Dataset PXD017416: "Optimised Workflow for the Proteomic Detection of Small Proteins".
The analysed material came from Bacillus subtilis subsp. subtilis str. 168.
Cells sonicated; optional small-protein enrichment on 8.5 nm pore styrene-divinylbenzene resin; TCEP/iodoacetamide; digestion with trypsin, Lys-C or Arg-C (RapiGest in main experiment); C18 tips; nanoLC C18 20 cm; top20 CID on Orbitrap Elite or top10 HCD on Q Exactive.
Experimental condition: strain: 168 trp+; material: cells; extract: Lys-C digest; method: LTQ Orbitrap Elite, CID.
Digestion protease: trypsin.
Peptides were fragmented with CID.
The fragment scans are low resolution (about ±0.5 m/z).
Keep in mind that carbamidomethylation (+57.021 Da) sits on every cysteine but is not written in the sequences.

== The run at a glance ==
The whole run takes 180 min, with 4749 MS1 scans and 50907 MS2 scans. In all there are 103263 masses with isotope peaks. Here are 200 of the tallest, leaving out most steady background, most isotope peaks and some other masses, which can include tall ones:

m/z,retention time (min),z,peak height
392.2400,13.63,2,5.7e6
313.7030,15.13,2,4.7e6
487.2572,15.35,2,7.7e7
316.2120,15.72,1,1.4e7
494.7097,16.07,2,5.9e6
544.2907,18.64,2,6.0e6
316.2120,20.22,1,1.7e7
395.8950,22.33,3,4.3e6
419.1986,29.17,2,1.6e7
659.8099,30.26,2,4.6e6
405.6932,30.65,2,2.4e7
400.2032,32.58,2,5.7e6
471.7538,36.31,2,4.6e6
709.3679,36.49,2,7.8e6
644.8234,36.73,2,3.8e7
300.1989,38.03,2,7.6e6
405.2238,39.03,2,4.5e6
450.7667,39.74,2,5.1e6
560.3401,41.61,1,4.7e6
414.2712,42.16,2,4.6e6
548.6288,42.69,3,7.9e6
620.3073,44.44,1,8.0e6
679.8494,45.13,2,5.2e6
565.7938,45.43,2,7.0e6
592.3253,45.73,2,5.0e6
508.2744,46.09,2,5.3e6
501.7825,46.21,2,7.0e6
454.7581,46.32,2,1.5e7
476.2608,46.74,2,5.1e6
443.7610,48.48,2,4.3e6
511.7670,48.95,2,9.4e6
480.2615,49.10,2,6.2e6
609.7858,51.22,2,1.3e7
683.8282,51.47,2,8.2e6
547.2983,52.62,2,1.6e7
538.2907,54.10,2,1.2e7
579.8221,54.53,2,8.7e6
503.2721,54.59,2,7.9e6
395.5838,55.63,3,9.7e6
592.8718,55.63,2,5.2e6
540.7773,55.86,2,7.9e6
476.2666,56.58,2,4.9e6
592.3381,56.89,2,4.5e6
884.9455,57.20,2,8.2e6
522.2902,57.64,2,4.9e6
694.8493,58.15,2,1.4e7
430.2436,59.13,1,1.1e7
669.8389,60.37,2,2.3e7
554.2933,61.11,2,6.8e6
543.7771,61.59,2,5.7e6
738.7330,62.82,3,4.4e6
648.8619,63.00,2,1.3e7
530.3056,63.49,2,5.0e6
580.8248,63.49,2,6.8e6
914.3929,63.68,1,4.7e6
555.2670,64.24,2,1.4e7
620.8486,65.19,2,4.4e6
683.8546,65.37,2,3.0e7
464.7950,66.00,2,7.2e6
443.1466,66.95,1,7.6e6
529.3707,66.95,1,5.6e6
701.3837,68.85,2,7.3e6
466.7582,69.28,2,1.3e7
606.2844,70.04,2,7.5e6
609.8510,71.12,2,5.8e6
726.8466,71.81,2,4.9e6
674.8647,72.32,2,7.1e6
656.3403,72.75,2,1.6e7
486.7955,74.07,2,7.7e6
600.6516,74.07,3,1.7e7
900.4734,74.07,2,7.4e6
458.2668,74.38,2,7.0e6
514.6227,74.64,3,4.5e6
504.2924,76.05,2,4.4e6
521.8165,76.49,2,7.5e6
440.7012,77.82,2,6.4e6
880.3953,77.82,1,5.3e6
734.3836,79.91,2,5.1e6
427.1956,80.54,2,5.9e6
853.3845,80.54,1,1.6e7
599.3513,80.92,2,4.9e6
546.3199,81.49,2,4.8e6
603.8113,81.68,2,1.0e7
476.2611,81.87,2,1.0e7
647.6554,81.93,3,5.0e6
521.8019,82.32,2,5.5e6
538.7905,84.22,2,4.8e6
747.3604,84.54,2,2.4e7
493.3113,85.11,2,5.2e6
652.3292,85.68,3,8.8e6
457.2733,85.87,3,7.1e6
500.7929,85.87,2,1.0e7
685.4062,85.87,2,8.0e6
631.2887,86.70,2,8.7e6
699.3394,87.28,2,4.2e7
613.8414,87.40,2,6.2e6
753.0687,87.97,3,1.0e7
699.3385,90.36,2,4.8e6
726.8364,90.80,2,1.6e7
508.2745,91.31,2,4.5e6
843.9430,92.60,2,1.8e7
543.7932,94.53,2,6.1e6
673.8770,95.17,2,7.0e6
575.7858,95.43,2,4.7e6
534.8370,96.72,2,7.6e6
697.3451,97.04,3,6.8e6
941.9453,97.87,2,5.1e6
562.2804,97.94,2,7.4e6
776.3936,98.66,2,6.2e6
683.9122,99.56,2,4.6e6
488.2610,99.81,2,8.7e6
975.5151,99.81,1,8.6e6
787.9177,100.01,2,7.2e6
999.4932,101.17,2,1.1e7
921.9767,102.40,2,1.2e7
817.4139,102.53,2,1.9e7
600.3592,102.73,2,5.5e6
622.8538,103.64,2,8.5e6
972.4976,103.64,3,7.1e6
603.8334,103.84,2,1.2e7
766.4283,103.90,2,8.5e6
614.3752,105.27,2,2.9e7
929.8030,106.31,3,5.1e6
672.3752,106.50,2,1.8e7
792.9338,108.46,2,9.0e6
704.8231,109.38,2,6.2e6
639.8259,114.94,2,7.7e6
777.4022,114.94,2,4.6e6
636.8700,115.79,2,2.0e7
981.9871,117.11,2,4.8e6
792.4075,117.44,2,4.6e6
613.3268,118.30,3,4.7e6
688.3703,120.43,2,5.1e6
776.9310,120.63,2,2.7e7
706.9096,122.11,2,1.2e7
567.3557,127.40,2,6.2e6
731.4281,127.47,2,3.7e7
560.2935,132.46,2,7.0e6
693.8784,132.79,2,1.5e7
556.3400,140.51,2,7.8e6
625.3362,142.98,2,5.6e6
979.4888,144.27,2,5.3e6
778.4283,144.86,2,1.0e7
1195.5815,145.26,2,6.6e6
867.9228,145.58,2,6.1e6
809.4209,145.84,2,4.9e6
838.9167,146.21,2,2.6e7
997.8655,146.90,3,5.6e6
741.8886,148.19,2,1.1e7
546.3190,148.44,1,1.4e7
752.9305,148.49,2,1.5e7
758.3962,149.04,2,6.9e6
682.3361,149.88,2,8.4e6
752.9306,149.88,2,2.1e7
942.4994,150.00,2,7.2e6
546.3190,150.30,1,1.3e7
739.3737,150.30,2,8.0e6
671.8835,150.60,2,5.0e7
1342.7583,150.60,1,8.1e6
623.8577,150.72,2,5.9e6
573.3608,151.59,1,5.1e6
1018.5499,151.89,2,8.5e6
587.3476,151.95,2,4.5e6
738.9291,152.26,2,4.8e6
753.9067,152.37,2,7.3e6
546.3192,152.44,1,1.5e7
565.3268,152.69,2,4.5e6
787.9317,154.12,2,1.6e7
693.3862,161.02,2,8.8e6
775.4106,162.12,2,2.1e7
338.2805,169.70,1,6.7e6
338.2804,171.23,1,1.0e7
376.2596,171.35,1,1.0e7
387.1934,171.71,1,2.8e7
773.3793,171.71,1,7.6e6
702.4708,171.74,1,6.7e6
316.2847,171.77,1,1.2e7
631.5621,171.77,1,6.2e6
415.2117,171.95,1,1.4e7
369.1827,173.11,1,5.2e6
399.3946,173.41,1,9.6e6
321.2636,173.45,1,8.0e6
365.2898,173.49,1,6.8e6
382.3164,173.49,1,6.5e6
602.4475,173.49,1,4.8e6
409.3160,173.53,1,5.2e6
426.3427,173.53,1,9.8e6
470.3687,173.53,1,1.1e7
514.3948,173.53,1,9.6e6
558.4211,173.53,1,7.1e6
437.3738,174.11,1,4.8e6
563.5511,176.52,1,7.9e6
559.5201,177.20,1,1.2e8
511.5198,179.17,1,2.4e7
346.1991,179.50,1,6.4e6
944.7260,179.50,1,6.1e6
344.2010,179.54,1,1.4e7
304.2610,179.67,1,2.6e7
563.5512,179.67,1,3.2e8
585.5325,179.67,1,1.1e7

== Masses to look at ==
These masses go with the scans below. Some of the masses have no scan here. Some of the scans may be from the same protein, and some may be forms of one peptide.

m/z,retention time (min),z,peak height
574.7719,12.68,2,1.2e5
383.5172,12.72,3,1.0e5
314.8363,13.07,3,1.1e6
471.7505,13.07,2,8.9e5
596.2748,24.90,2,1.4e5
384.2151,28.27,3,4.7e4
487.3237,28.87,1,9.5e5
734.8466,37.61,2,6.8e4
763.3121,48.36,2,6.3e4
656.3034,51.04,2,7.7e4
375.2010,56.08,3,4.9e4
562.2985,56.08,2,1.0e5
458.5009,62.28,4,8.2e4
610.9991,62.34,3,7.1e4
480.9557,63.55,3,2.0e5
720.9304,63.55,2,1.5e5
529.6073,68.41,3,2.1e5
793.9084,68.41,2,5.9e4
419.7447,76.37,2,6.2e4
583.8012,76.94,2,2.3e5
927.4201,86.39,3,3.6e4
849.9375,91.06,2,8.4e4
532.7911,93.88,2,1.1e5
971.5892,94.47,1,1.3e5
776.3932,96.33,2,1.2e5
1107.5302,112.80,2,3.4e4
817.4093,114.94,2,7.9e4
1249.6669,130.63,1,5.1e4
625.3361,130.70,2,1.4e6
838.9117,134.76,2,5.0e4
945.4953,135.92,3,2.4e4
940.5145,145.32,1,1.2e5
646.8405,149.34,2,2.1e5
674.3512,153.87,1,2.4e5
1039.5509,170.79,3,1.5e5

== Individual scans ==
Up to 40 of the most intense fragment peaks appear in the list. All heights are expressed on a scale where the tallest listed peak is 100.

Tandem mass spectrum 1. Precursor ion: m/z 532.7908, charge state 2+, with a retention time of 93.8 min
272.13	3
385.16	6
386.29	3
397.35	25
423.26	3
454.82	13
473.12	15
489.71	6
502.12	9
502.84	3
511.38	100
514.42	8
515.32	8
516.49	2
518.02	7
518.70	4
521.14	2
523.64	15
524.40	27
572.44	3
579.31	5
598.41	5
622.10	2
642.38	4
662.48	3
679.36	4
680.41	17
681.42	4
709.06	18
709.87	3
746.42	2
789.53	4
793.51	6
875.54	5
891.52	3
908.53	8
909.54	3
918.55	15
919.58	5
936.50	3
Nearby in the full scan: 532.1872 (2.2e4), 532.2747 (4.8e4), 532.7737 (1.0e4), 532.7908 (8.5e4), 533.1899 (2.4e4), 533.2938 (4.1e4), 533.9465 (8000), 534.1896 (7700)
Interpretation: (carb)-LDLTRFEK (prob. 90%)
Protein: Probable hydrolase YhcX (yhcX, P54608)
Ions assigned:
272.13	3	b2
385.16	6	b3
386.29	3	?
397.35	25	y6 2+
423.26	3	y3
454.82	13	y7 2+
473.12	15	?
489.71	6	?
502.12	9	?
502.84	3	?
511.38	100	?
514.42	8	?
515.32	8	?
516.49	2	?
518.02	7	?
518.70	4	?
521.14	2	?
523.64	15	precursor-H2O 2+
524.40	27	?
572.44	3	?
579.31	5	y4
598.41	5	?
622.10	2	?
642.38	4	b5
662.48	3	y5-H2O
679.36	4	?
680.41	17	y5
681.42	4	y5 isotope
709.06	18	?
709.87	3	?
746.42	2	?
789.53	4	b6
793.51	6	y6
875.54	5	?
891.52	3	y7-NH3
908.53	8	y7
909.54	3	y7 isotope
918.55	15	b7
919.58	5	b7 isotope
936.50	3	?

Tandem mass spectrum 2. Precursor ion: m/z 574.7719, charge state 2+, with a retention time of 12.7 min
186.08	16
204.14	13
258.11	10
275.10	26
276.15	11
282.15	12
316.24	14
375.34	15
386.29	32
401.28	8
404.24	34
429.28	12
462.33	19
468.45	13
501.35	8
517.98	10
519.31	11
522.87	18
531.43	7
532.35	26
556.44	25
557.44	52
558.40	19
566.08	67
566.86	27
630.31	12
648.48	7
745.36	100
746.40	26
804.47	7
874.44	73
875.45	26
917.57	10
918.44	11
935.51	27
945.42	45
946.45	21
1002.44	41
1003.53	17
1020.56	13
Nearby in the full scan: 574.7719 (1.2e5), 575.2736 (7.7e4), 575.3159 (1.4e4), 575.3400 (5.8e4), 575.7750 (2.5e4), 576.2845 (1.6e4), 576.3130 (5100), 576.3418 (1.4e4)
Interpretation: NVMREDEAGK (prob. 99%)
Protein: Glutamyl-tRNA(Gln) amidotransferase subunit C (gatC, O06492)
Ions assigned:
186.08	16	a2 or y2-H2O
204.14	13	y2
258.11	10	y3-NH3
275.10	26	y3
276.15	11	?
282.15	12	?
316.24	14	?
375.34	15	?
386.29	32	?
401.28	8	?
404.24	34	y4
429.28	12	?
462.33	19	?
468.45	13	y8 2+
501.35	8	?
517.98	10	y9 2+
519.31	11	y5
522.87	18	?
531.43	7	?
532.35	26	?
556.44	25	?
557.44	52	?
558.40	19	?
566.08	67	precursor-H2O 2+
566.86	27	?
630.31	12	b5
648.48	7	y6
745.36	100	b6
746.40	26	b6 isotope
804.47	7	y7
874.44	73	b7
875.45	26	b7 isotope
917.57	10	?
918.44	11	y8-NH3
935.51	27	y8
945.42	45	b8
946.45	21	b8 isotope
1002.44	41	b9
1003.53	17	b9 isotope
1020.56	13	?

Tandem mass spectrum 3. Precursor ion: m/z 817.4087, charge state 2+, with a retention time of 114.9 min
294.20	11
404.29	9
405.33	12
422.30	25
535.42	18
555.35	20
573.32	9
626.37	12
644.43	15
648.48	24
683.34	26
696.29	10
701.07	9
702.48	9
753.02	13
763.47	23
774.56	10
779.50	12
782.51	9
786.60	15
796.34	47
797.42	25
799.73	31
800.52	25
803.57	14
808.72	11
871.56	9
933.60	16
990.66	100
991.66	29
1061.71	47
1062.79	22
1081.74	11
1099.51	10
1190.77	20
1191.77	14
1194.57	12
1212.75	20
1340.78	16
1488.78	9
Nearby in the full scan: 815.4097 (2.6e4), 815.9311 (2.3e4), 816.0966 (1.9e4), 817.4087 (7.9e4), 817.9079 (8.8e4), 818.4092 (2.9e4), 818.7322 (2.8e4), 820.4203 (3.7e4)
Interpretation: ENAEEAGLGDLIQFK (prob. 99%)
Protein: Putative RNA methyltransferase YpsC (ypsC, P50840)
Ions assigned:
294.20	11	y2
404.29	9	y3-H2O
405.33	12	y3-NH3
422.30	25	y3
535.42	18	y4
555.35	20	b5-H2O
573.32	9	b5
626.37	12	b6-H2O
644.43	15	b6
648.48	24	y5
683.34	26	b7-H2O
696.29	10	y13 2+
701.07	9	?
702.48	9	?
753.02	13	y14 2+
763.47	23	y6
774.56	10	?
779.50	12	?
782.51	9	?
786.60	15	?
796.34	47	b8-H2O
797.42	25	?
799.73	31	?
800.52	25	?
803.57	14	y7-NH3
808.72	11	precursor-H2O 2+
871.56	9	b9
933.60	16	y8
990.66	100	y9
991.66	29	y9 isotope
1061.71	47	y10
1062.79	22	y10 isotope
1081.74	11	?
1099.51	10	b11
1190.77	20	y11
1191.77	14	y11 isotope
1194.57	12	b12-H2O
1212.75	20	b12
1340.78	16	b13
1488.78	9	?

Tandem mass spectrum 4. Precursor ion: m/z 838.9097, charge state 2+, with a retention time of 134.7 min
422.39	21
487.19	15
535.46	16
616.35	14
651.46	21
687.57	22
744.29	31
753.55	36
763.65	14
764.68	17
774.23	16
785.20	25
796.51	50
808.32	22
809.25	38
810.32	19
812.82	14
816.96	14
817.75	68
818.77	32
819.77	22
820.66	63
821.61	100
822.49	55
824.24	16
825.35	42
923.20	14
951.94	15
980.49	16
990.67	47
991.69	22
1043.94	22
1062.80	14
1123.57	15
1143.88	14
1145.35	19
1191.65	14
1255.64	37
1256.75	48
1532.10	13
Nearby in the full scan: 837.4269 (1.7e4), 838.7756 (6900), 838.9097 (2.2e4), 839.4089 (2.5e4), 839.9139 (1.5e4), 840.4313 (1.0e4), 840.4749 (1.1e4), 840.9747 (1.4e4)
Relative to scan 3, this peptide measures about 43.00 Da heavier. Recurring here: that scan's y3, y4, y6 and y9. Shifted by that mass: that scan's b5 to 616.35, b12 to 1255.64.
Interpretation: (carb)-ENAEEAGLGDLIQFK (prob. 85%) / other (prob. 15%)
Protein: Putative RNA methyltransferase YpsC (ypsC, P50840)
Ions assigned:
422.39	21	y3
487.19	15	b4
535.46	16	y4
616.35	14	b5
651.46	21	y12-H2O 2+
687.57	22	?
744.29	31	b7
753.55	36	?
763.65	14	y6
764.68	17	?
774.23	16	?
785.20	25	?
796.51	50	?
808.32	22	?
809.25	38	?
810.32	19	?
812.82	14	?
816.96	14	?
817.75	68	?
818.77	32	?
819.77	22	?
820.66	63	y7
821.61	100	?
822.49	55	?
824.24	16	?
825.35	42	?
923.20	14	?
951.94	15	?
980.49	16	?
990.67	47	y9
991.69	22	y9 isotope
1043.94	22	?
1062.80	14	?
1123.57	15	?
1143.88	14	?
1145.35	19	?
1191.65	14	?
1255.64	37	b12
1256.75	48	?
1532.10	13	?

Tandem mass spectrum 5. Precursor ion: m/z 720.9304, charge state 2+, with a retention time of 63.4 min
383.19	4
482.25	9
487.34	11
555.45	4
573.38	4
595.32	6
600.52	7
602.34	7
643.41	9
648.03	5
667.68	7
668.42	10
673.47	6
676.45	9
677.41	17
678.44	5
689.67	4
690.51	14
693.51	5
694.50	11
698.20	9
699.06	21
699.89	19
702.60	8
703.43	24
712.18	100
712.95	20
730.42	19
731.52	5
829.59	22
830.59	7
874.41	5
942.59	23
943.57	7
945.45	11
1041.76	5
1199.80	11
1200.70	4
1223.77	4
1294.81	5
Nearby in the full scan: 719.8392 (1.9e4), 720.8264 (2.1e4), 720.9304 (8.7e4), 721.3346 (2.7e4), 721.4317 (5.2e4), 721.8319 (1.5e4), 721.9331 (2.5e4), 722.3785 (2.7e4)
Interpretation: QISAVIVGADRIAK (prob. 99%)
Protein: Methylthioribose-1-phosphate isomerase (mtnA, O31662)
Ions assigned:
383.19	4	b4-NH3
482.25	9	b5-NH3
487.34	11	y4
555.45	4	?
573.38	4	?
595.32	6	b6-NH3
600.52	7	y12 2+
602.34	7	y5
643.41	9	?
648.03	5	?
667.68	7	?
668.42	10	?
673.47	6	y6
676.45	9	?
677.41	17	?
678.44	5	?
689.67	4	?
690.51	14	?
693.51	5	b7-H2O
694.50	11	b7-NH3
698.20	9	?
699.06	21	?
699.89	19	?
702.60	8	?
703.43	24	?
712.18	100	precursor-H2O 2+
712.95	20	?
730.42	19	y7
731.52	5	y7 isotope
829.59	22	y8
830.59	7	y8 isotope
874.41	5	?
942.59	23	y9
943.57	7	y9 isotope
945.45	11	?
1041.76	5	y10
1199.80	11	y12
1200.70	4	y12 isotope
1223.77	4	b12
1294.81	5	?

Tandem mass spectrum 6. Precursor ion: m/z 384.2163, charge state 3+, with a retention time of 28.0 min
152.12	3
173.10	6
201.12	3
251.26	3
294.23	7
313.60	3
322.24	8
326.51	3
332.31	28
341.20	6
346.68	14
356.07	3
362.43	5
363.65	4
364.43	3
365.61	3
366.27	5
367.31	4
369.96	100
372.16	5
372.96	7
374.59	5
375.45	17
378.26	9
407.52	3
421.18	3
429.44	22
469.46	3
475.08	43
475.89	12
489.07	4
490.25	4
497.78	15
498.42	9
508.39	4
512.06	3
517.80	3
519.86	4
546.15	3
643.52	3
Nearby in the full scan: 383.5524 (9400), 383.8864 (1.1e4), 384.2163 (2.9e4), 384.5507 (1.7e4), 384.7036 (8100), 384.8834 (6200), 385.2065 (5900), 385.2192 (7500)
Interpretation: (carb)-LHITPNERK (prob. 90%)
Protein: Probable hydrolase YhcX (yhcX, P54608)
Ions assigned:
152.12	3	?
173.10	6	?
201.12	3	?
251.26	3	?
294.23	7	?
313.60	3	?
322.24	8	y5 2+
326.51	3	?
332.31	28	y8 3+
341.20	6	?
346.68	14	?
356.07	3	?
362.43	5	?
363.65	4	?
364.43	3	?
365.61	3	?
366.27	5	?
367.31	4	?
369.96	100	?
372.16	5	?
372.96	7	?
374.59	5	?
375.45	17	?
378.26	9	precursor-H2O 3+
407.52	3	?
421.18	3	?
429.44	22	y7 2+
469.46	3	?
475.08	43	?
475.89	12	?
489.07	4	?
490.25	4	?
497.78	15	y8 2+
498.42	9	?
508.39	4	b4
512.06	3	?
517.80	3	?
519.86	4	?
546.15	3	y4
643.52	3	?

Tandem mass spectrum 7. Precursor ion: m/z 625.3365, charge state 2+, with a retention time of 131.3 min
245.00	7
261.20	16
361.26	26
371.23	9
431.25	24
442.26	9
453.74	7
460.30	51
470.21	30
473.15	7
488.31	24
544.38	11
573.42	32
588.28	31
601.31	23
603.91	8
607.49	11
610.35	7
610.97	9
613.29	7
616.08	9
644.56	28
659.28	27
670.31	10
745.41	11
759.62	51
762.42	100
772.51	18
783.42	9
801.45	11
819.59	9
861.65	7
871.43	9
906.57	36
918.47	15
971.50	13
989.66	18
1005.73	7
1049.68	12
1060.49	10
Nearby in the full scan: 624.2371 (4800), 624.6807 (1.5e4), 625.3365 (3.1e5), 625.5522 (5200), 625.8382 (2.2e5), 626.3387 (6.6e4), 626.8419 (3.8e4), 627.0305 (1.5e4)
Interpretation: EDVFDAIVTLK (prob. 99%)
Protein: Methylthioribose-1-phosphate isomerase (mtnA, O31662)
Ions assigned:
245.00	7	b2
261.20	16	?
361.26	26	y3
371.23	9	y7-H2O 2+
431.25	24	?
442.26	9	y4-H2O
453.74	7	y8 2+
460.30	51	y4
470.21	30	?
473.15	7	b4-H2O
488.31	24	?
544.38	11	?
573.42	32	y5
588.28	31	b5-H2O
601.31	23	?
603.91	8	?
607.49	11	?
610.35	7	?
610.97	9	?
613.29	7	?
616.08	9	?
644.56	28	y6
659.28	27	b6-H2O
670.31	10	?
745.41	11	?
759.62	51	y7
762.42	100	a7
772.51	18	?
783.42	9	?
801.45	11	?
819.59	9	?
861.65	7	?
871.43	9	b8-H2O
906.57	36	y8
918.47	15	?
971.50	13	?
989.66	18	?
1005.73	7	y9
1049.68	12	?
1060.49	10	?

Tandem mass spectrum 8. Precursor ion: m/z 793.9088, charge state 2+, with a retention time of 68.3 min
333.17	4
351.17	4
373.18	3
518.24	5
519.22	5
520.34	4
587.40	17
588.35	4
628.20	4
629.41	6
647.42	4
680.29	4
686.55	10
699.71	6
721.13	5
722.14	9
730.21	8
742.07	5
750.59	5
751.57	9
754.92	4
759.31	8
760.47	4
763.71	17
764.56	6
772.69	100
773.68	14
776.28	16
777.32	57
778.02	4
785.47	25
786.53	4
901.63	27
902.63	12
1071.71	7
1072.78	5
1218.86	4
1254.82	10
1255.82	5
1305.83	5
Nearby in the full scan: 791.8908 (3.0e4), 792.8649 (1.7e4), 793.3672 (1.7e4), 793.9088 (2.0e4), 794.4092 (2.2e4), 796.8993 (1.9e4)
Interpretation: (carb)-THSFAVPRSVEWK (prob. 90%)
Protein: Methylthioribose-1-phosphate isomerase (mtnA, O31662)
Ions assigned:
333.17	4	y2
351.17	4	b3-H2O
373.18	3	?
518.24	5	?
519.22	5	?
520.34	4	?
587.40	17	b5
588.35	4	b5 isotope
628.20	4	?
629.41	6	?
647.42	4	?
680.29	4	?
686.55	10	b6
699.71	6	?
721.13	5	?
722.14	9	y12 2+
730.21	8	?
742.07	5	?
750.59	5	?
751.57	9	?
754.92	4	?
759.31	8	?
760.47	4	?
763.71	17	?
764.56	6	?
772.69	100	?
773.68	14	?
776.28	16	?
777.32	57	?
778.02	4	?
785.47	25	?
786.53	4	?
901.63	27	y7
902.63	12	y7 isotope
1071.71	7	y9
1072.78	5	y9 isotope
1218.86	4	y10
1254.82	10	b11
1255.82	5	b11 isotope
1305.83	5	y11

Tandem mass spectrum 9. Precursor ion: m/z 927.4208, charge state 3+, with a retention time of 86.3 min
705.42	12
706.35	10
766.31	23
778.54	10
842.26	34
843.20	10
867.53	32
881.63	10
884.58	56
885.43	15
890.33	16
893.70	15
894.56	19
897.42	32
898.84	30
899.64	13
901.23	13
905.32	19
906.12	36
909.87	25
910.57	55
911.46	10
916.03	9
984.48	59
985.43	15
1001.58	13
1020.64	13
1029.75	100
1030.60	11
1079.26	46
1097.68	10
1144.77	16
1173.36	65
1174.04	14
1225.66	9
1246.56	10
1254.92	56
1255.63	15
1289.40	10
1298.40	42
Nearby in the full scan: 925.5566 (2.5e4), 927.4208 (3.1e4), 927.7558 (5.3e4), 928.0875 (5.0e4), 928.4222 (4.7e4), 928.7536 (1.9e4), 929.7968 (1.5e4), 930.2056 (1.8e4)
Interpretation: NASYGMVGDVNRYQQISMTDGMASGK (prob. 99%)
Protein: Uncharacterized protein YdjI (ydjI, O34789)
Ions assigned:
705.42	12	b7-H2O or b13-H2O 2+
706.35	10	?
766.31	23	y8
778.54	10	b14 2+
842.26	34	b15 2+
843.20	10	?
867.53	32	?
881.63	10	?
884.58	56	?
885.43	15	?
890.33	16	?
893.70	15	?
894.56	19	?
897.42	32	y9
898.84	30	b16 2+
899.64	13	?
901.23	13	?
905.32	19	?
906.12	36	?
909.87	25	?
910.57	55	?
911.46	10	?
916.03	9	?
984.48	59	y10
985.43	15	y10 isotope
1001.58	13	?
1020.64	13	?
1029.75	100	y19 2+
1030.60	11	?
1079.26	46	y20 2+
1097.68	10	y11
1144.77	16	y21 2+ or b21 2+
1173.36	65	y22 2+
1174.04	14	?
1225.66	9	y12
1246.56	10	b12-H2O
1254.92	56	y23 2+
1255.63	15	?
1289.40	10	b24 2+ or y24-H2O 2+
1298.40	42	y24 2+

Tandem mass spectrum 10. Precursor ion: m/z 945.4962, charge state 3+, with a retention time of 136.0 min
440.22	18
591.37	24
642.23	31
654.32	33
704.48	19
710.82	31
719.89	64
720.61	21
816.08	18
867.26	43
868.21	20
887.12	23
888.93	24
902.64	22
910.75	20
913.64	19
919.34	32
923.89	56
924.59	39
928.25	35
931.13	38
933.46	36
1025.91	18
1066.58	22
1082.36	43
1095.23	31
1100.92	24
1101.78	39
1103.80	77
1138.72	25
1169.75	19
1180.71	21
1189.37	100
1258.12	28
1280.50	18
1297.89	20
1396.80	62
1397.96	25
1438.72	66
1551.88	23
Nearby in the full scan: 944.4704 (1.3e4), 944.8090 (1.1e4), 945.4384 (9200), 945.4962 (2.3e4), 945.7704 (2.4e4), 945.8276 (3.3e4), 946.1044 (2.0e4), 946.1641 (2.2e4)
Interpretation: unidentified

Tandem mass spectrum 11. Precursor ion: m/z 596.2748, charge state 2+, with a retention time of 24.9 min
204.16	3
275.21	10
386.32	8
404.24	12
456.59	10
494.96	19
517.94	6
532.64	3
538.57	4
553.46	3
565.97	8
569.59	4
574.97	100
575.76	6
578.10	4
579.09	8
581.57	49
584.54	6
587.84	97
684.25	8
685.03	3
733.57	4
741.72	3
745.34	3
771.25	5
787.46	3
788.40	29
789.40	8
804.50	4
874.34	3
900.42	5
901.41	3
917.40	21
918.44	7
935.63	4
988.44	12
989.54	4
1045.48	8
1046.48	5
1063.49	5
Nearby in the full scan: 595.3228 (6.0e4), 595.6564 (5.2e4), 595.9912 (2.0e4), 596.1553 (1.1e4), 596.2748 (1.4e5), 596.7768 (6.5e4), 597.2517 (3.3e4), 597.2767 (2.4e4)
Compared with scan 2, the neutral mass is about 43.01 Da heavier. Recurring here: that scan's y2, y3, y4, y7 and y9 2+. Shifted by that mass: scan 2's b6 to 788.40, b7 to 917.40, b8 to 988.44, b9 to 1045.48.
Interpretation: (carb)-NVMREDEAGK (prob. 85%) / other (prob. 15%)
Protein: Glutamyl-tRNA(Gln) amidotransferase subunit C (gatC, O06492)
Ions assigned:
204.16	3	y2
275.21	10	y3
386.32	8	y4-H2O
404.24	12	y4
456.59	10	?
494.96	19	b8 2+
517.94	6	y9 2+
532.64	3	?
538.57	4	?
553.46	3	?
565.97	8	?
569.59	4	?
574.97	100	?
575.76	6	?
578.10	4	?
579.09	8	?
581.57	49	?
584.54	6	?
587.84	97	?
684.25	8	?
685.03	3	?
733.57	4	?
741.72	3	?
745.34	3	?
771.25	5	b6-NH3
787.46	3	y7-NH3
788.40	29	b6
789.40	8	b6 isotope
804.50	4	y7
874.34	3	?
900.42	5	b7-NH3
901.41	3	b7-NH3 isotope
917.40	21	b7
918.44	7	?
935.63	4	?
988.44	12	b8
989.54	4	b8 isotope
1045.48	8	b9
1046.48	5	b9 isotope
1063.49	5	?

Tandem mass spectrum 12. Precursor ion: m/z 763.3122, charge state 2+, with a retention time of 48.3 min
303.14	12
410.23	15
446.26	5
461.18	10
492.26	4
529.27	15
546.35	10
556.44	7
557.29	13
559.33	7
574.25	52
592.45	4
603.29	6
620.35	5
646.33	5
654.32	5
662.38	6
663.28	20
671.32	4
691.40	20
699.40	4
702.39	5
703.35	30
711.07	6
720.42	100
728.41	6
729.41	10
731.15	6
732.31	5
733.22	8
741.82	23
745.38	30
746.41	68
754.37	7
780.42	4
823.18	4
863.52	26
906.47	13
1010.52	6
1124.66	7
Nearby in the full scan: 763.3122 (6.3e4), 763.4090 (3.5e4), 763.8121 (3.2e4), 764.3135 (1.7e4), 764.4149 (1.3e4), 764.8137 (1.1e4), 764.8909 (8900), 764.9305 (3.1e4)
Interpretation: (carb)-TGEANFCPNCGQK (prob. 85%) / other (prob. 15%)
Protein: Uncharacterized protein YdjI (ydjI, O34789)
Ions assigned:
303.14	12	a3
410.23	15	?
446.26	5	?
461.18	10	?
492.26	4	y4
529.27	15	?
546.35	10	?
556.44	7	?
557.29	13	?
559.33	7	?
574.25	52	?
592.45	4	?
603.29	6	?
620.35	5	?
646.33	5	b6-NH3
654.32	5	?
662.38	6	?
663.28	20	b6
671.32	4	?
691.40	20	y12 2+
699.40	4	?
702.39	5	?
703.35	30	y6
711.07	6	?
720.42	100	?
728.41	6	?
729.41	10	?
731.15	6	?
732.31	5	?
733.22	8	?
741.82	23	?
745.38	30	?
746.41	68	?
754.37	7	precursor-H2O 2+
780.42	4	?
823.18	4	?
863.52	26	y7
906.47	13	?
1010.52	6	y8
1124.66	7	y9

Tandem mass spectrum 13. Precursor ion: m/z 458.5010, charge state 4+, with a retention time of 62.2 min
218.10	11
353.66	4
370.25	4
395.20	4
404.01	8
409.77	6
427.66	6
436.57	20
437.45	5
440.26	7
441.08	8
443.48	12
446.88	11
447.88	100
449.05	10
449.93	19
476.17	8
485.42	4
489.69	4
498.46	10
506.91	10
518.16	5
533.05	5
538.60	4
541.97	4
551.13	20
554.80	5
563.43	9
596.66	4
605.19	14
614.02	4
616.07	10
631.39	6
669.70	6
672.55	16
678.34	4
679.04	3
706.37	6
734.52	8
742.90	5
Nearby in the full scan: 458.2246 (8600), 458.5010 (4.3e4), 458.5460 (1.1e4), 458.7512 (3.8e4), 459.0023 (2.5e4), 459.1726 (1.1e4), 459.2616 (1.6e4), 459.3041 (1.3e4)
Interpretation: (carb)-HVAHLARLAITEEEAK (prob. 70%) / other (prob. 30%)
Protein: Glutamyl-tRNA(Gln) amidotransferase subunit C (gatC, O06492), if the peptide is right
Ions assigned:
218.10	11	y2
353.66	4	y6 2+
370.25	4	?
395.20	4	?
404.01	8	?
409.77	6	?
427.66	6	?
436.57	20	?
437.45	5	?
440.26	7	?
441.08	8	?
443.48	12	?
446.88	11	?
447.88	100	?
449.05	10	?
449.93	19	?
476.17	8	y4
485.42	4	?
489.69	4	?
498.46	10	?
506.91	10	b9 2+
518.16	5	?
533.05	5	?
538.60	4	?
541.97	4	?
551.13	20	y15 3+
554.80	5	?
563.43	9	b10 2+
596.66	4	?
605.19	14	y5
614.02	4	b11 2+
616.07	10	y11 2+
631.39	6	?
669.70	6	?
672.55	16	y12 2+
678.34	4	b12 2+
679.04	3	?
706.37	6	y6
734.52	8	?
742.90	5	b13 2+

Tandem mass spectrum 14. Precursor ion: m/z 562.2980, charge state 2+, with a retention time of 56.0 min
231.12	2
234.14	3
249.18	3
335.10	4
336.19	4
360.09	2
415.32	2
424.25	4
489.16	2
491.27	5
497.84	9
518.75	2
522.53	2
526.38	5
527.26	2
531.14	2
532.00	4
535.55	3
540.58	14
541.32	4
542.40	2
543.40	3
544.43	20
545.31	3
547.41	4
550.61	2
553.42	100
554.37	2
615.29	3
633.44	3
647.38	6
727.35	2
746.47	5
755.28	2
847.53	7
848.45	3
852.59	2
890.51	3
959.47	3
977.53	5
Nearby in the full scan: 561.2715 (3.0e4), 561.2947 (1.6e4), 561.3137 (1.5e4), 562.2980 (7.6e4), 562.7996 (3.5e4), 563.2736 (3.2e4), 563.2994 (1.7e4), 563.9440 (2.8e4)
Interpretation: EFTVRWGTK (prob. 98%)
Protein: Uncharacterized protein YdjI (ydjI, O34789)
Ions assigned:
231.12	2	?
234.14	3	?
249.18	3	a2
335.10	4	?
336.19	4	?
360.09	2	b3-H2O
415.32	2	?
424.25	4	y7 2+
489.16	2	?
491.27	5	y4
497.84	9	y8 2+
518.75	2	?
522.53	2	?
526.38	5	?
527.26	2	?
531.14	2	?
532.00	4	?
535.55	3	?
540.58	14	?
541.32	4	?
542.40	2	?
543.40	3	?
544.43	20	?
545.31	3	?
547.41	4	?
550.61	2	?
553.42	100	precursor-H2O 2+
554.37	2	?
615.29	3	b5-H2O
633.44	3	b5
647.38	6	y5
727.35	2	?
746.47	5	y6
755.28	2	?
847.53	7	y7
848.45	3	?
852.59	2	?
890.51	3	?
959.47	3	b8-H2O
977.53	5	?

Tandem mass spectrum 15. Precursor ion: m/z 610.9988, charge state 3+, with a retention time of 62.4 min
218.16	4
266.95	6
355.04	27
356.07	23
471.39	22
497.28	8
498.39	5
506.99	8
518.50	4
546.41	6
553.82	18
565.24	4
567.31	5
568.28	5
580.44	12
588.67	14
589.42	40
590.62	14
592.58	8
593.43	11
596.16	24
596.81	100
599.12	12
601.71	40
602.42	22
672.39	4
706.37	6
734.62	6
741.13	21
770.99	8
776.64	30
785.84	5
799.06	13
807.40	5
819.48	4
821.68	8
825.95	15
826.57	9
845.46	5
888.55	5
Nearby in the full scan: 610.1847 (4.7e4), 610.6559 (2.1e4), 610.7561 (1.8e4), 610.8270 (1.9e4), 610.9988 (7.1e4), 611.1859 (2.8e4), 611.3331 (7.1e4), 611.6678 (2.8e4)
Interpretation: (carb)-HVAHLARLAITEEEAK (prob. 85%) / other (prob. 15%)
Protein: Glutamyl-tRNA(Gln) amidotransferase subunit C (gatC, O06492)
Ions assigned:
218.16	4	y2
266.95	6	?
355.04	27	?
356.07	23	?
471.39	22	b8 2+
497.28	8	?
498.39	5	?
506.99	8	b9 2+
518.50	4	?
546.41	6	?
553.82	18	?
565.24	4	?
567.31	5	?
568.28	5	?
580.44	12	y10 2+
588.67	14	?
589.42	40	?
590.62	14	?
592.58	8	?
593.43	11	?
596.16	24	?
596.81	100	?
599.12	12	?
601.71	40	?
602.42	22	?
672.39	4	?
706.37	6	y6
734.62	6	?
741.13	21	y13 2+
770.99	8	?
776.64	30	y14 2+
785.84	5	?
799.06	13	?
807.40	5	b14 2+
819.48	4	y7
821.68	8	?
825.95	15	y15 2+
826.57	9	?
845.46	5	?
888.55	5	?

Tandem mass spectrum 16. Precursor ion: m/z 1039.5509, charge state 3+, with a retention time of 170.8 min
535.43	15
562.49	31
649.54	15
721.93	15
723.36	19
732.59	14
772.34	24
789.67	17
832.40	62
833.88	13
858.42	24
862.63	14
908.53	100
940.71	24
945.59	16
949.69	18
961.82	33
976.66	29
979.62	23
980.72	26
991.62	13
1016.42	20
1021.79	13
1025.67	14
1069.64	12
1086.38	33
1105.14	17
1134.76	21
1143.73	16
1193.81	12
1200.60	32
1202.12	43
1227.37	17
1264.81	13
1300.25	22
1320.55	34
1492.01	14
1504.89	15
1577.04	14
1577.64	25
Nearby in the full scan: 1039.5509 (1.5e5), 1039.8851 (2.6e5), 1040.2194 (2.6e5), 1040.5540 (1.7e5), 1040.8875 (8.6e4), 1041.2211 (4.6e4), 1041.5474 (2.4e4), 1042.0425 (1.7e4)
Interpretation: (carb)-IGTYGLAILANAFDIPFFVAAPLSTFDTK (prob. 40%) / other (prob. 60%)
Protein: Methylthioribose-1-phosphate isomerase (mtnA, O31662), if the peptide is right
Ions assigned:
535.43	15	b5
562.49	31	?
649.54	15	?
721.93	15	?
723.36	19	b14-H2O 2+
732.59	14	b14 2+
772.34	24	?
789.67	17	?
832.40	62	b8
833.88	13	?
858.42	24	?
862.63	14	?
908.53	100	y8
940.71	24	?
945.59	16	b9
949.69	18	y17-H2O 2+
961.82	33	?
976.66	29	?
979.62	23	y9
980.72	26	?
991.62	13	?
1016.42	20	?
1021.79	13	?
1025.67	14	?
1069.64	12	b20 2+
1086.38	33	y20 2+
1105.14	17	b21 2+
1134.76	21	?
1143.73	16	?
1193.81	12	?
1200.60	32	?
1202.12	43	?
1227.37	17	?
1264.81	13	?
1300.25	22	?
1320.55	34	y25 2+
1492.01	14	?
1504.89	15	?
1577.04	14	b15
1577.64	25	?

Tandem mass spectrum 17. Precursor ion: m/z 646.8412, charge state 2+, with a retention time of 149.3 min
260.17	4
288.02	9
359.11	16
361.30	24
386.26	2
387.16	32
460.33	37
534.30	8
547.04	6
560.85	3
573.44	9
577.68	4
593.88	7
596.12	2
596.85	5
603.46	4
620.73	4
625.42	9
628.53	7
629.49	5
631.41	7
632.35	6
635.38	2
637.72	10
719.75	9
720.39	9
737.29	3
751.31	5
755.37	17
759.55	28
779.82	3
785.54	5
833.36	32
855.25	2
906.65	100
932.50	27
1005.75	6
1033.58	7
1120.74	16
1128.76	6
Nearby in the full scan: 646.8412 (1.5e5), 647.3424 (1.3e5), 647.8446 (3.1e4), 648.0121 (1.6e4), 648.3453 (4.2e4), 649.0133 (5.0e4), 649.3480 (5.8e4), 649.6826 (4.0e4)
Compared with scan 7, the neutral mass is about 43.01 Da heavier. Recurring here: that scan's y3, y4, y5, y7, y8 and y9. Shifted by that mass: that scan's b2 to 288.02.
Interpretation: (carb)-EDVFDAIVTLK (prob. 90%)
Protein: Methylthioribose-1-phosphate isomerase (mtnA, O31662)
Ions assigned:
260.17	4	?
288.02	9	b2
359.11	16	a3
361.30	24	y3
386.26	2	?
387.16	32	b3
460.33	37	y4
534.30	8	b4
547.04	6	?
560.85	3	y10 2+
573.44	9	y5
577.68	4	?
593.88	7	?
596.12	2	?
596.85	5	?
603.46	4	?
620.73	4	?
625.42	9	?
628.53	7	?
629.49	5	?
631.41	7	b5-H2O
632.35	6	?
635.38	2	?
637.72	10	precursor-H2O 2+
719.75	9	?
720.39	9	b6
737.29	3	?
751.31	5	?
755.37	17	?
759.55	28	y7
779.82	3	?
785.54	5	?
833.36	32	b7
855.25	2	?
906.65	100	y8
932.50	27	b8
1005.75	6	y9
1033.58	7	b9
1120.74	16	y10
1128.76	6	b10-H2O

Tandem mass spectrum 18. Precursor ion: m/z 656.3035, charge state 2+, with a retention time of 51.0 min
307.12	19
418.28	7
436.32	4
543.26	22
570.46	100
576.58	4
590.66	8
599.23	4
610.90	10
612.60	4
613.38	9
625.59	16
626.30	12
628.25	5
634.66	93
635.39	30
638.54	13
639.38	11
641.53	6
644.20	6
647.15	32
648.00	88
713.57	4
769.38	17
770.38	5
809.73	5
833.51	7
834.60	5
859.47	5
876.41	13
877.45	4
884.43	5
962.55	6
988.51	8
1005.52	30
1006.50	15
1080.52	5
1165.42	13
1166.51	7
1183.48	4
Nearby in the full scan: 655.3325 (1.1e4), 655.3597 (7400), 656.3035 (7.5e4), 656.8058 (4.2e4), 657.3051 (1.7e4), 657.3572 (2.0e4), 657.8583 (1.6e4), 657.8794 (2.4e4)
Interpretation: (carb)-EVRDLGYECK (prob. 85%) / other (prob. 15%)
Protein: Putative RNA methyltransferase YpsC (ypsC, P50840)
Ions assigned:
307.12	19	y2
418.28	7	y3-H2O
436.32	4	y3
543.26	22	b4
570.46	100	y9 2+
576.58	4	?
590.66	8	?
599.23	4	y4
610.90	10	?
612.60	4	?
613.38	9	?
625.59	16	?
626.30	12	?
628.25	5	a5
634.66	93	?
635.39	30	?
638.54	13	?
639.38	11	?
641.53	6	?
644.20	6	?
647.15	32	precursor-H2O 2+
648.00	88	?
713.57	4	?
769.38	17	y6
770.38	5	y6 isotope
809.73	5	?
833.51	7	?
834.60	5	?
859.47	5	b7-NH3
876.41	13	b7
877.45	4	b7 isotope
884.43	5	y7
962.55	6	?
988.51	8	b8-NH3
1005.52	30	b8
1006.50	15	b8 isotope
1080.52	5	?
1165.42	13	b9
1166.51	7	b9 isotope
1183.48	4	?

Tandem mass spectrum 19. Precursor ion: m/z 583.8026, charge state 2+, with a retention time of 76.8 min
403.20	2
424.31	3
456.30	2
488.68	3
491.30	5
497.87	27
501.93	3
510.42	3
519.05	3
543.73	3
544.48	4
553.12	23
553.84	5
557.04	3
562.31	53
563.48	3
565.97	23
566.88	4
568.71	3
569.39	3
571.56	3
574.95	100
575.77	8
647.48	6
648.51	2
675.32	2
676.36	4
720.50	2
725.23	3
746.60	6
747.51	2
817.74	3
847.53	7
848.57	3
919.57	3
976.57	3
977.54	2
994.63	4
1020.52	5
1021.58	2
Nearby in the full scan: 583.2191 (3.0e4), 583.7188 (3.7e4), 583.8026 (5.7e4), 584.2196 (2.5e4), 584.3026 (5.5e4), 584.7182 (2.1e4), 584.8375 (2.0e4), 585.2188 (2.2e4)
Compared with scan 14, this peptide measures about 43.01 Da heavier. Recurring here: that scan's y4, y5, y6, y7, y7 2+ and y8 2+. Shifted by that mass: that scan's b5 to 676.36.
Interpretation: (carb)-EFTVRWGTK (prob. 85%) / other (prob. 15%)
Protein: Uncharacterized protein YdjI (ydjI, O34789)
Ions assigned:
403.20	2	b3-H2O
424.31	3	y7 2+
456.30	2	?
488.68	3	?
491.30	5	y4
497.87	27	y8 2+
501.93	3	?
510.42	3	?
519.05	3	?
543.73	3	?
544.48	4	?
553.12	23	?
553.84	5	?
557.04	3	?
562.31	53	?
563.48	3	?
565.97	23	?
566.88	4	?
568.71	3	?
569.39	3	?
571.56	3	?
574.95	100	precursor-H2O 2+
575.77	8	?
647.48	6	y5
648.51	2	y5 isotope
675.32	2	?
676.36	4	b5
720.50	2	?
725.23	3	?
746.60	6	y6
747.51	2	y6 isotope
817.74	3	?
847.53	7	y7
848.57	3	y7 isotope
919.57	3	b7
976.57	3	y8-H2O
977.54	2	?
994.63	4	y8
1020.52	5	b8
1021.58	2	b8 isotope

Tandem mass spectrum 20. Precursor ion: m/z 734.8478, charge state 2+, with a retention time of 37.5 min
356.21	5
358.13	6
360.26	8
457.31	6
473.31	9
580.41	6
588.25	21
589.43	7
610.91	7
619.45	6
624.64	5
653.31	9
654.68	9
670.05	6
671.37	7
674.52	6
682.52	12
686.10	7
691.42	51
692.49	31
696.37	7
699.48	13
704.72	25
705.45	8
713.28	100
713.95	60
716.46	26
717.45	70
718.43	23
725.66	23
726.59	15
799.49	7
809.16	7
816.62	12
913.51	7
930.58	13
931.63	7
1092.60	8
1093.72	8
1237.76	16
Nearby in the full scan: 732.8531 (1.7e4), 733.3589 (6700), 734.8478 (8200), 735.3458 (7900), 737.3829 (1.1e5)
Interpretation: ACGSYNGK(carb)DINVK (prob. 75%) / other (prob. 25%)
Protein: Large ribosomal subunit protein bL32 (rpmF, O34687), if the peptide is right
Ions assigned:
356.21	5	?
358.13	6	b4-H2O
360.26	8	y3
457.31	6	?
473.31	9	y4
580.41	6	?
588.25	21	y5
589.43	7	y5 isotope
610.91	7	?
619.45	6	y11 2+
624.64	5	?
653.31	9	b6
654.68	9	?
670.05	6	?
671.37	7	?
674.52	6	?
682.52	12	?
686.10	7	?
691.42	51	?
692.49	31	?
696.37	7	?
699.48	13	y12 2+
704.72	25	?
705.45	8	?
713.28	100	?
713.95	60	?
716.46	26	?
717.45	70	?
718.43	23	?
725.66	23	precursor-H2O 2+
726.59	15	?
799.49	7	y7-NH3
809.16	7	?
816.62	12	y7
913.51	7	y8-NH3
930.58	13	y8
931.63	7	y8 isotope
1092.60	8	b10-NH3
1093.72	8	y9
1237.76	16	y11

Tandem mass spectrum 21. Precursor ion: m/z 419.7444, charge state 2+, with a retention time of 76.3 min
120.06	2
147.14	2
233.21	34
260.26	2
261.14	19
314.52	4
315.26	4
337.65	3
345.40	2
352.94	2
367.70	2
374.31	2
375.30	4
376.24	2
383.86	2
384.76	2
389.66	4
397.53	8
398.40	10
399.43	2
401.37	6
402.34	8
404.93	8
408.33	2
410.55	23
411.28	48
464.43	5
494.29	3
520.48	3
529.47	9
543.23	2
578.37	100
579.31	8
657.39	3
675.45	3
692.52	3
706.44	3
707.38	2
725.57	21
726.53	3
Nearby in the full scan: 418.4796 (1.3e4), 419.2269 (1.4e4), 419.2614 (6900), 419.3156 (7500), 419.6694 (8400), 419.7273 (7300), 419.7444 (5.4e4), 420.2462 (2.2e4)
Interpretation: LFNGFIK (prob. 80%) / other (prob. 20%)
Protein: Putative RNA methyltransferase YpsC (ypsC, P50840), if the peptide is right
Ions assigned:
120.06	2	imm. F
147.14	2	y1
233.21	34	a2
260.26	2	y2
261.14	19	b2
314.52	4	?
315.26	4	?
337.65	3	?
345.40	2	?
352.94	2	?
367.70	2	?
374.31	2	?
375.30	4	b3
376.24	2	?
383.86	2	?
384.76	2	?
389.66	4	?
397.53	8	?
398.40	10	?
399.43	2	?
401.37	6	?
402.34	8	?
404.93	8	?
408.33	2	?
410.55	23	precursor-H2O 2+
411.28	48	?
464.43	5	y4
494.29	3	?
520.48	3	?
529.47	9	?
543.23	2	?
578.37	100	y5
579.31	8	?
657.39	3	?
675.45	3	b6-NH3
692.52	3	b6
706.44	3	?
707.38	2	?
725.57	21	y6
726.53	3	y6 isotope

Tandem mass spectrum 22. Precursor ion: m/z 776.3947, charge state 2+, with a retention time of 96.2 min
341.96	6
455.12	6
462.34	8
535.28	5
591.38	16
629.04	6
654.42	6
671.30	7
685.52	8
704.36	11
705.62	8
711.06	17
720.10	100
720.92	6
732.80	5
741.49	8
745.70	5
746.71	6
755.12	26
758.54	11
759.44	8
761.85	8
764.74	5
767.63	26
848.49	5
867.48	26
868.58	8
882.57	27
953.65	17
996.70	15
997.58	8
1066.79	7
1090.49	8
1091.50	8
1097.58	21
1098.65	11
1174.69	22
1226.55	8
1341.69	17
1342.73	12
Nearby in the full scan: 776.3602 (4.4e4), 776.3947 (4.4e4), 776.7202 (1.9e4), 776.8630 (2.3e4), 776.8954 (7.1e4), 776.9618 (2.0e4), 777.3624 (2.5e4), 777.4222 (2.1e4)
Interpretation: LPDETEYLELTTK (prob. 99%)
Protein: Methylthioribose-1-phosphate isomerase (mtnA, O31662)
Ions assigned:
341.96	6	?
455.12	6	b4
462.34	8	y4
535.28	5	?
591.38	16	y5
629.04	6	?
654.42	6	?
671.30	7	y11 2+
685.52	8	b6
704.36	11	y6
705.62	8	?
711.06	17	y12-H2O 2+
720.10	100	y12 2+
720.92	6	?
732.80	5	?
741.49	8	?
745.70	5	?
746.71	6	?
755.12	26	?
758.54	11	?
759.44	8	?
761.85	8	?
764.74	5	?
767.63	26	precursor-H2O 2+
848.49	5	b7
867.48	26	y7
868.58	8	y7 isotope
882.57	27	?
953.65	17	?
996.70	15	y8
997.58	8	y8 isotope
1066.79	7	?
1090.49	8	b9
1091.50	8	?
1097.58	21	y9
1098.65	11	y9 isotope
1174.69	22	?
1226.55	8	y10
1341.69	17	y11
1342.73	12	y11 isotope

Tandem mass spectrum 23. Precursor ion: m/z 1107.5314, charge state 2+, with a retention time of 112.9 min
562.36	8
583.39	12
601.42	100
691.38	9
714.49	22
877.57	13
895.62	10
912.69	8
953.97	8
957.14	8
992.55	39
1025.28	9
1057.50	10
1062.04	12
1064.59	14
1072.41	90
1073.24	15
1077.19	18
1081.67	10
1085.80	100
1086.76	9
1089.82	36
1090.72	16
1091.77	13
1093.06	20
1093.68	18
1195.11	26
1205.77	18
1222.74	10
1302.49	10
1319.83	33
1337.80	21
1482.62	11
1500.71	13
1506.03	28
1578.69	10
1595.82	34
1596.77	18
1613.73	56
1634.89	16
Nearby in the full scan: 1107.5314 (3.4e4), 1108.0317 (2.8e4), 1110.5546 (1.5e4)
Interpretation: YATLMEWNNVDYLPQQTK (prob. 99%)
Protein: Probable hydrolase YhcX (yhcX, P54608)
Ions assigned:
562.36	8	b5-H2O
583.39	12	y5-H2O
601.42	100	y5
691.38	9	b6-H2O
714.49	22	y6
877.57	13	y7 or b7-H2O
895.62	10	b7
912.69	8	?
953.97	8	?
957.14	8	?
992.55	39	y8
1025.28	9	?
1057.50	10	?
1062.04	12	?
1064.59	14	?
1072.41	90	?
1073.24	15	?
1077.19	18	?
1081.67	10	?
1085.80	100	?
1086.76	9	?
1089.82	36	?
1090.72	16	?
1091.77	13	?
1093.06	20	?
1093.68	18	?
1195.11	26	?
1205.77	18	y10
1222.74	10	b10
1302.49	10	?
1319.83	33	y11
1337.80	21	b11
1482.62	11	b12-H2O
1500.71	13	b12
1506.03	28	y12
1578.69	10	?
1595.82	34	b13-H2O
1596.77	18	?
1613.73	56	b13
1634.89	16	y13

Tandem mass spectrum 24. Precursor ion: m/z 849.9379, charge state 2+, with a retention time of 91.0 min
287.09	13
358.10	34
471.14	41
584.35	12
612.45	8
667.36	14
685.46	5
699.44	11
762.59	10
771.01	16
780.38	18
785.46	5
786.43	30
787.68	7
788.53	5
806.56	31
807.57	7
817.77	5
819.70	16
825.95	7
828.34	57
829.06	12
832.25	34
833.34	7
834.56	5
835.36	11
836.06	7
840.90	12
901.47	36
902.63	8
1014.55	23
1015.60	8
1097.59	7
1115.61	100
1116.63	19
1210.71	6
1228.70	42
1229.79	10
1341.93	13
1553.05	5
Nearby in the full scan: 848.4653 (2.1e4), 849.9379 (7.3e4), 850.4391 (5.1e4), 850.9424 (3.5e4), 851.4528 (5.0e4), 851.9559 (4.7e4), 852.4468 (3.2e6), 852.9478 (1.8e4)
Interpretation: (carb)-DQALITLDSSGTGLHK (prob. 90%)
Protein: Putative RNA methyltransferase YpsC (ypsC, P50840)
Ions assigned:
287.09	13	b2
358.10	34	b3
471.14	41	b4
584.35	12	b5
612.45	8	y6
667.36	14	b6-H2O
685.46	5	b6
699.44	11	y7
762.59	10	?
771.01	16	y15 2+
780.38	18	b7-H2O
785.46	5	?
786.43	30	y8
787.68	7	?
788.53	5	?
806.56	31	?
807.57	7	?
817.77	5	?
819.70	16	?
825.95	7	?
828.34	57	?
829.06	12	?
832.25	34	?
833.34	7	?
834.56	5	?
835.36	11	?
836.06	7	?
840.90	12	precursor-H2O 2+
901.47	36	y9
902.63	8	y9 isotope
1014.55	23	y10
1015.60	8	y10 isotope
1097.59	7	y11-H2O
1115.61	100	y11
1116.63	19	y11 isotope
1210.71	6	y12-H2O
1228.70	42	y12
1229.79	10	y12 isotope
1341.93	13	y13
1553.05	5	?

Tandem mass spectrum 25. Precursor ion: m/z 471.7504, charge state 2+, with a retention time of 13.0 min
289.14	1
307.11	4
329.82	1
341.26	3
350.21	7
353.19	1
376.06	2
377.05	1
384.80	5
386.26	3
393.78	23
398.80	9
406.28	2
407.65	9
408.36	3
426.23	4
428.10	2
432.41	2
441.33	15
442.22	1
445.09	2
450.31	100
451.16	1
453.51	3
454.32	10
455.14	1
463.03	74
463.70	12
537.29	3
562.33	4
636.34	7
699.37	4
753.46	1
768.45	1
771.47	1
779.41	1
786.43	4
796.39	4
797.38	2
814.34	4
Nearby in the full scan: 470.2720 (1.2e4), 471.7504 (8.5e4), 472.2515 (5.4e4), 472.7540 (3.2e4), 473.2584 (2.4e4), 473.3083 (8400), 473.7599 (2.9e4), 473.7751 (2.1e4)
Interpretation: (carb)-LSHRVCK (prob. 90%)
Protein: Large ribosomal subunit protein bL32 (rpmF, O34687)
Ions assigned:
289.14	1	?
307.11	4	y2
329.82	1	?
341.26	3	?
350.21	7	y5 2+
353.19	1	?
376.06	2	?
377.05	1	?
384.80	5	?
386.26	3	?
393.78	23	y6 2+
398.80	9	b6 2+
406.28	2	y3
407.65	9	?
408.36	3	?
426.23	4	?
428.10	2	?
432.41	2	?
441.33	15	?
442.22	1	?
445.09	2	?
450.31	100	?
451.16	1	?
453.51	3	?
454.32	10	?
455.14	1	?
463.03	74	precursor-H2O 2+
463.70	12	precursor-NH3 2+
537.29	3	b4
562.33	4	y4
636.34	7	b5
699.37	4	y5
753.46	1	?
768.45	1	?
771.47	1	?
779.41	1	?
786.43	4	y6
796.39	4	b6
797.38	2	b6 isotope
814.34	4	?

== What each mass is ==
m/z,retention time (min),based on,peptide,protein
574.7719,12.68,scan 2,NVMREDEAGK,gatC
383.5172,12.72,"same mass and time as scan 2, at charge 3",NVMREDEAGK,gatC
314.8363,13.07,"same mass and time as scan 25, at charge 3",(carb)-LSHRVCK,rpmF
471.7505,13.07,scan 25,(carb)-LSHRVCK,rpmF
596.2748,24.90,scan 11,(carb)-NVMREDEAGK,gatC
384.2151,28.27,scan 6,(carb)-LHITPNERK,yhcX
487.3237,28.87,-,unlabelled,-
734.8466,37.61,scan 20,ACGSYNGK(carb)DINVK (uncertain),"rpmF, if the peptide is right"
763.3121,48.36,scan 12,(carb)-TGEANFCPNCGQK,ydjI
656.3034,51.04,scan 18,(carb)-EVRDLGYECK,ypsC
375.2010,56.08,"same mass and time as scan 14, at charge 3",EFTVRWGTK,ydjI
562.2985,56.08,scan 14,EFTVRWGTK,ydjI
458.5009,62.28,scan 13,(carb)-HVAHLARLAITEEEAK (uncertain),"gatC, if the peptide is right"
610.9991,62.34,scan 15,(carb)-HVAHLARLAITEEEAK,gatC
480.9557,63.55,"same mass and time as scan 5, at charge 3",QISAVIVGADRIAK,mtnA
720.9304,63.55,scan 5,QISAVIVGADRIAK,mtnA
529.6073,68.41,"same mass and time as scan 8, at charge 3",(carb)-THSFAVPRSVEWK,mtnA
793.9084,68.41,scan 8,(carb)-THSFAVPRSVEWK,mtnA
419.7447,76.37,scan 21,LFNGFIK (uncertain),"ypsC, if the peptide is right"
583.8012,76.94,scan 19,(carb)-EFTVRWGTK,ydjI
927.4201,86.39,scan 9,NASYGMVGDVNRYQQISMTDGMASGK,ydjI
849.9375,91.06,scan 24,(carb)-DQALITLDSSGTGLHK,ypsC
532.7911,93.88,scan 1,(carb)-LDLTRFEK,yhcX
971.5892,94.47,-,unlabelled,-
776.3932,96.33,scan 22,LPDETEYLELTTK,mtnA
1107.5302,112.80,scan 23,YATLMEWNNVDYLPQQTK,yhcX
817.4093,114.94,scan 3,ENAEEAGLGDLIQFK,ypsC
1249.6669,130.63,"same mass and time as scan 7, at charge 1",EDVFDAIVTLK,mtnA
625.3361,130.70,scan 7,EDVFDAIVTLK,mtnA
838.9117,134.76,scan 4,(carb)-ENAEEAGLGDLIQFK,ypsC
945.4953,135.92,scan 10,unlabelled,-
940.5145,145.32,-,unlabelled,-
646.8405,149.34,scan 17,(carb)-EDVFDAIVTLK,mtnA
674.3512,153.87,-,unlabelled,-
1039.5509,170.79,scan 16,(carb)-IGTYGLAILANAFDIPFFVAAPLSTFDTK (only a guess),"mtnA, if the peptide is right"

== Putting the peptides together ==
- Scans 1, 6 and 23: 3 peptides of Probable hydrolase YhcX (yhcX, P54608). These scans cover residues 5-12, 203-220 and 346-354 of its 513 residues.
- Scans 2, 11 and 15: 2 peptides of Glutamyl-tRNA(Gln) amidotransferase subunit C (gatC, O06492). These scans cover residues 11-26 and 61-70 of its 96 residues. Scan 13 may belong here too.
- Scans 3, 4, 18 and 24: 3 peptides of Putative RNA methyltransferase YpsC (ypsC, P50840). These scans cover residues 21-30, 148-163 and 271-285 of its 385 residues. Scan 21 may belong here too.
- Scans 5, 7, 8, 17 and 22: 4 peptides of Methylthioribose-1-phosphate isomerase (mtnA, O31662). These scans cover residues 2-14, 26-49 and 231-244 of its 353 residues. Scan 16 may belong here too.
- Scans 9, 12, 14 and 19: 3 peptides of Uncharacterized protein YdjI (ydjI, O34789). These scans cover residues 98-106, 227-252 and 309-321 of its 323 residues.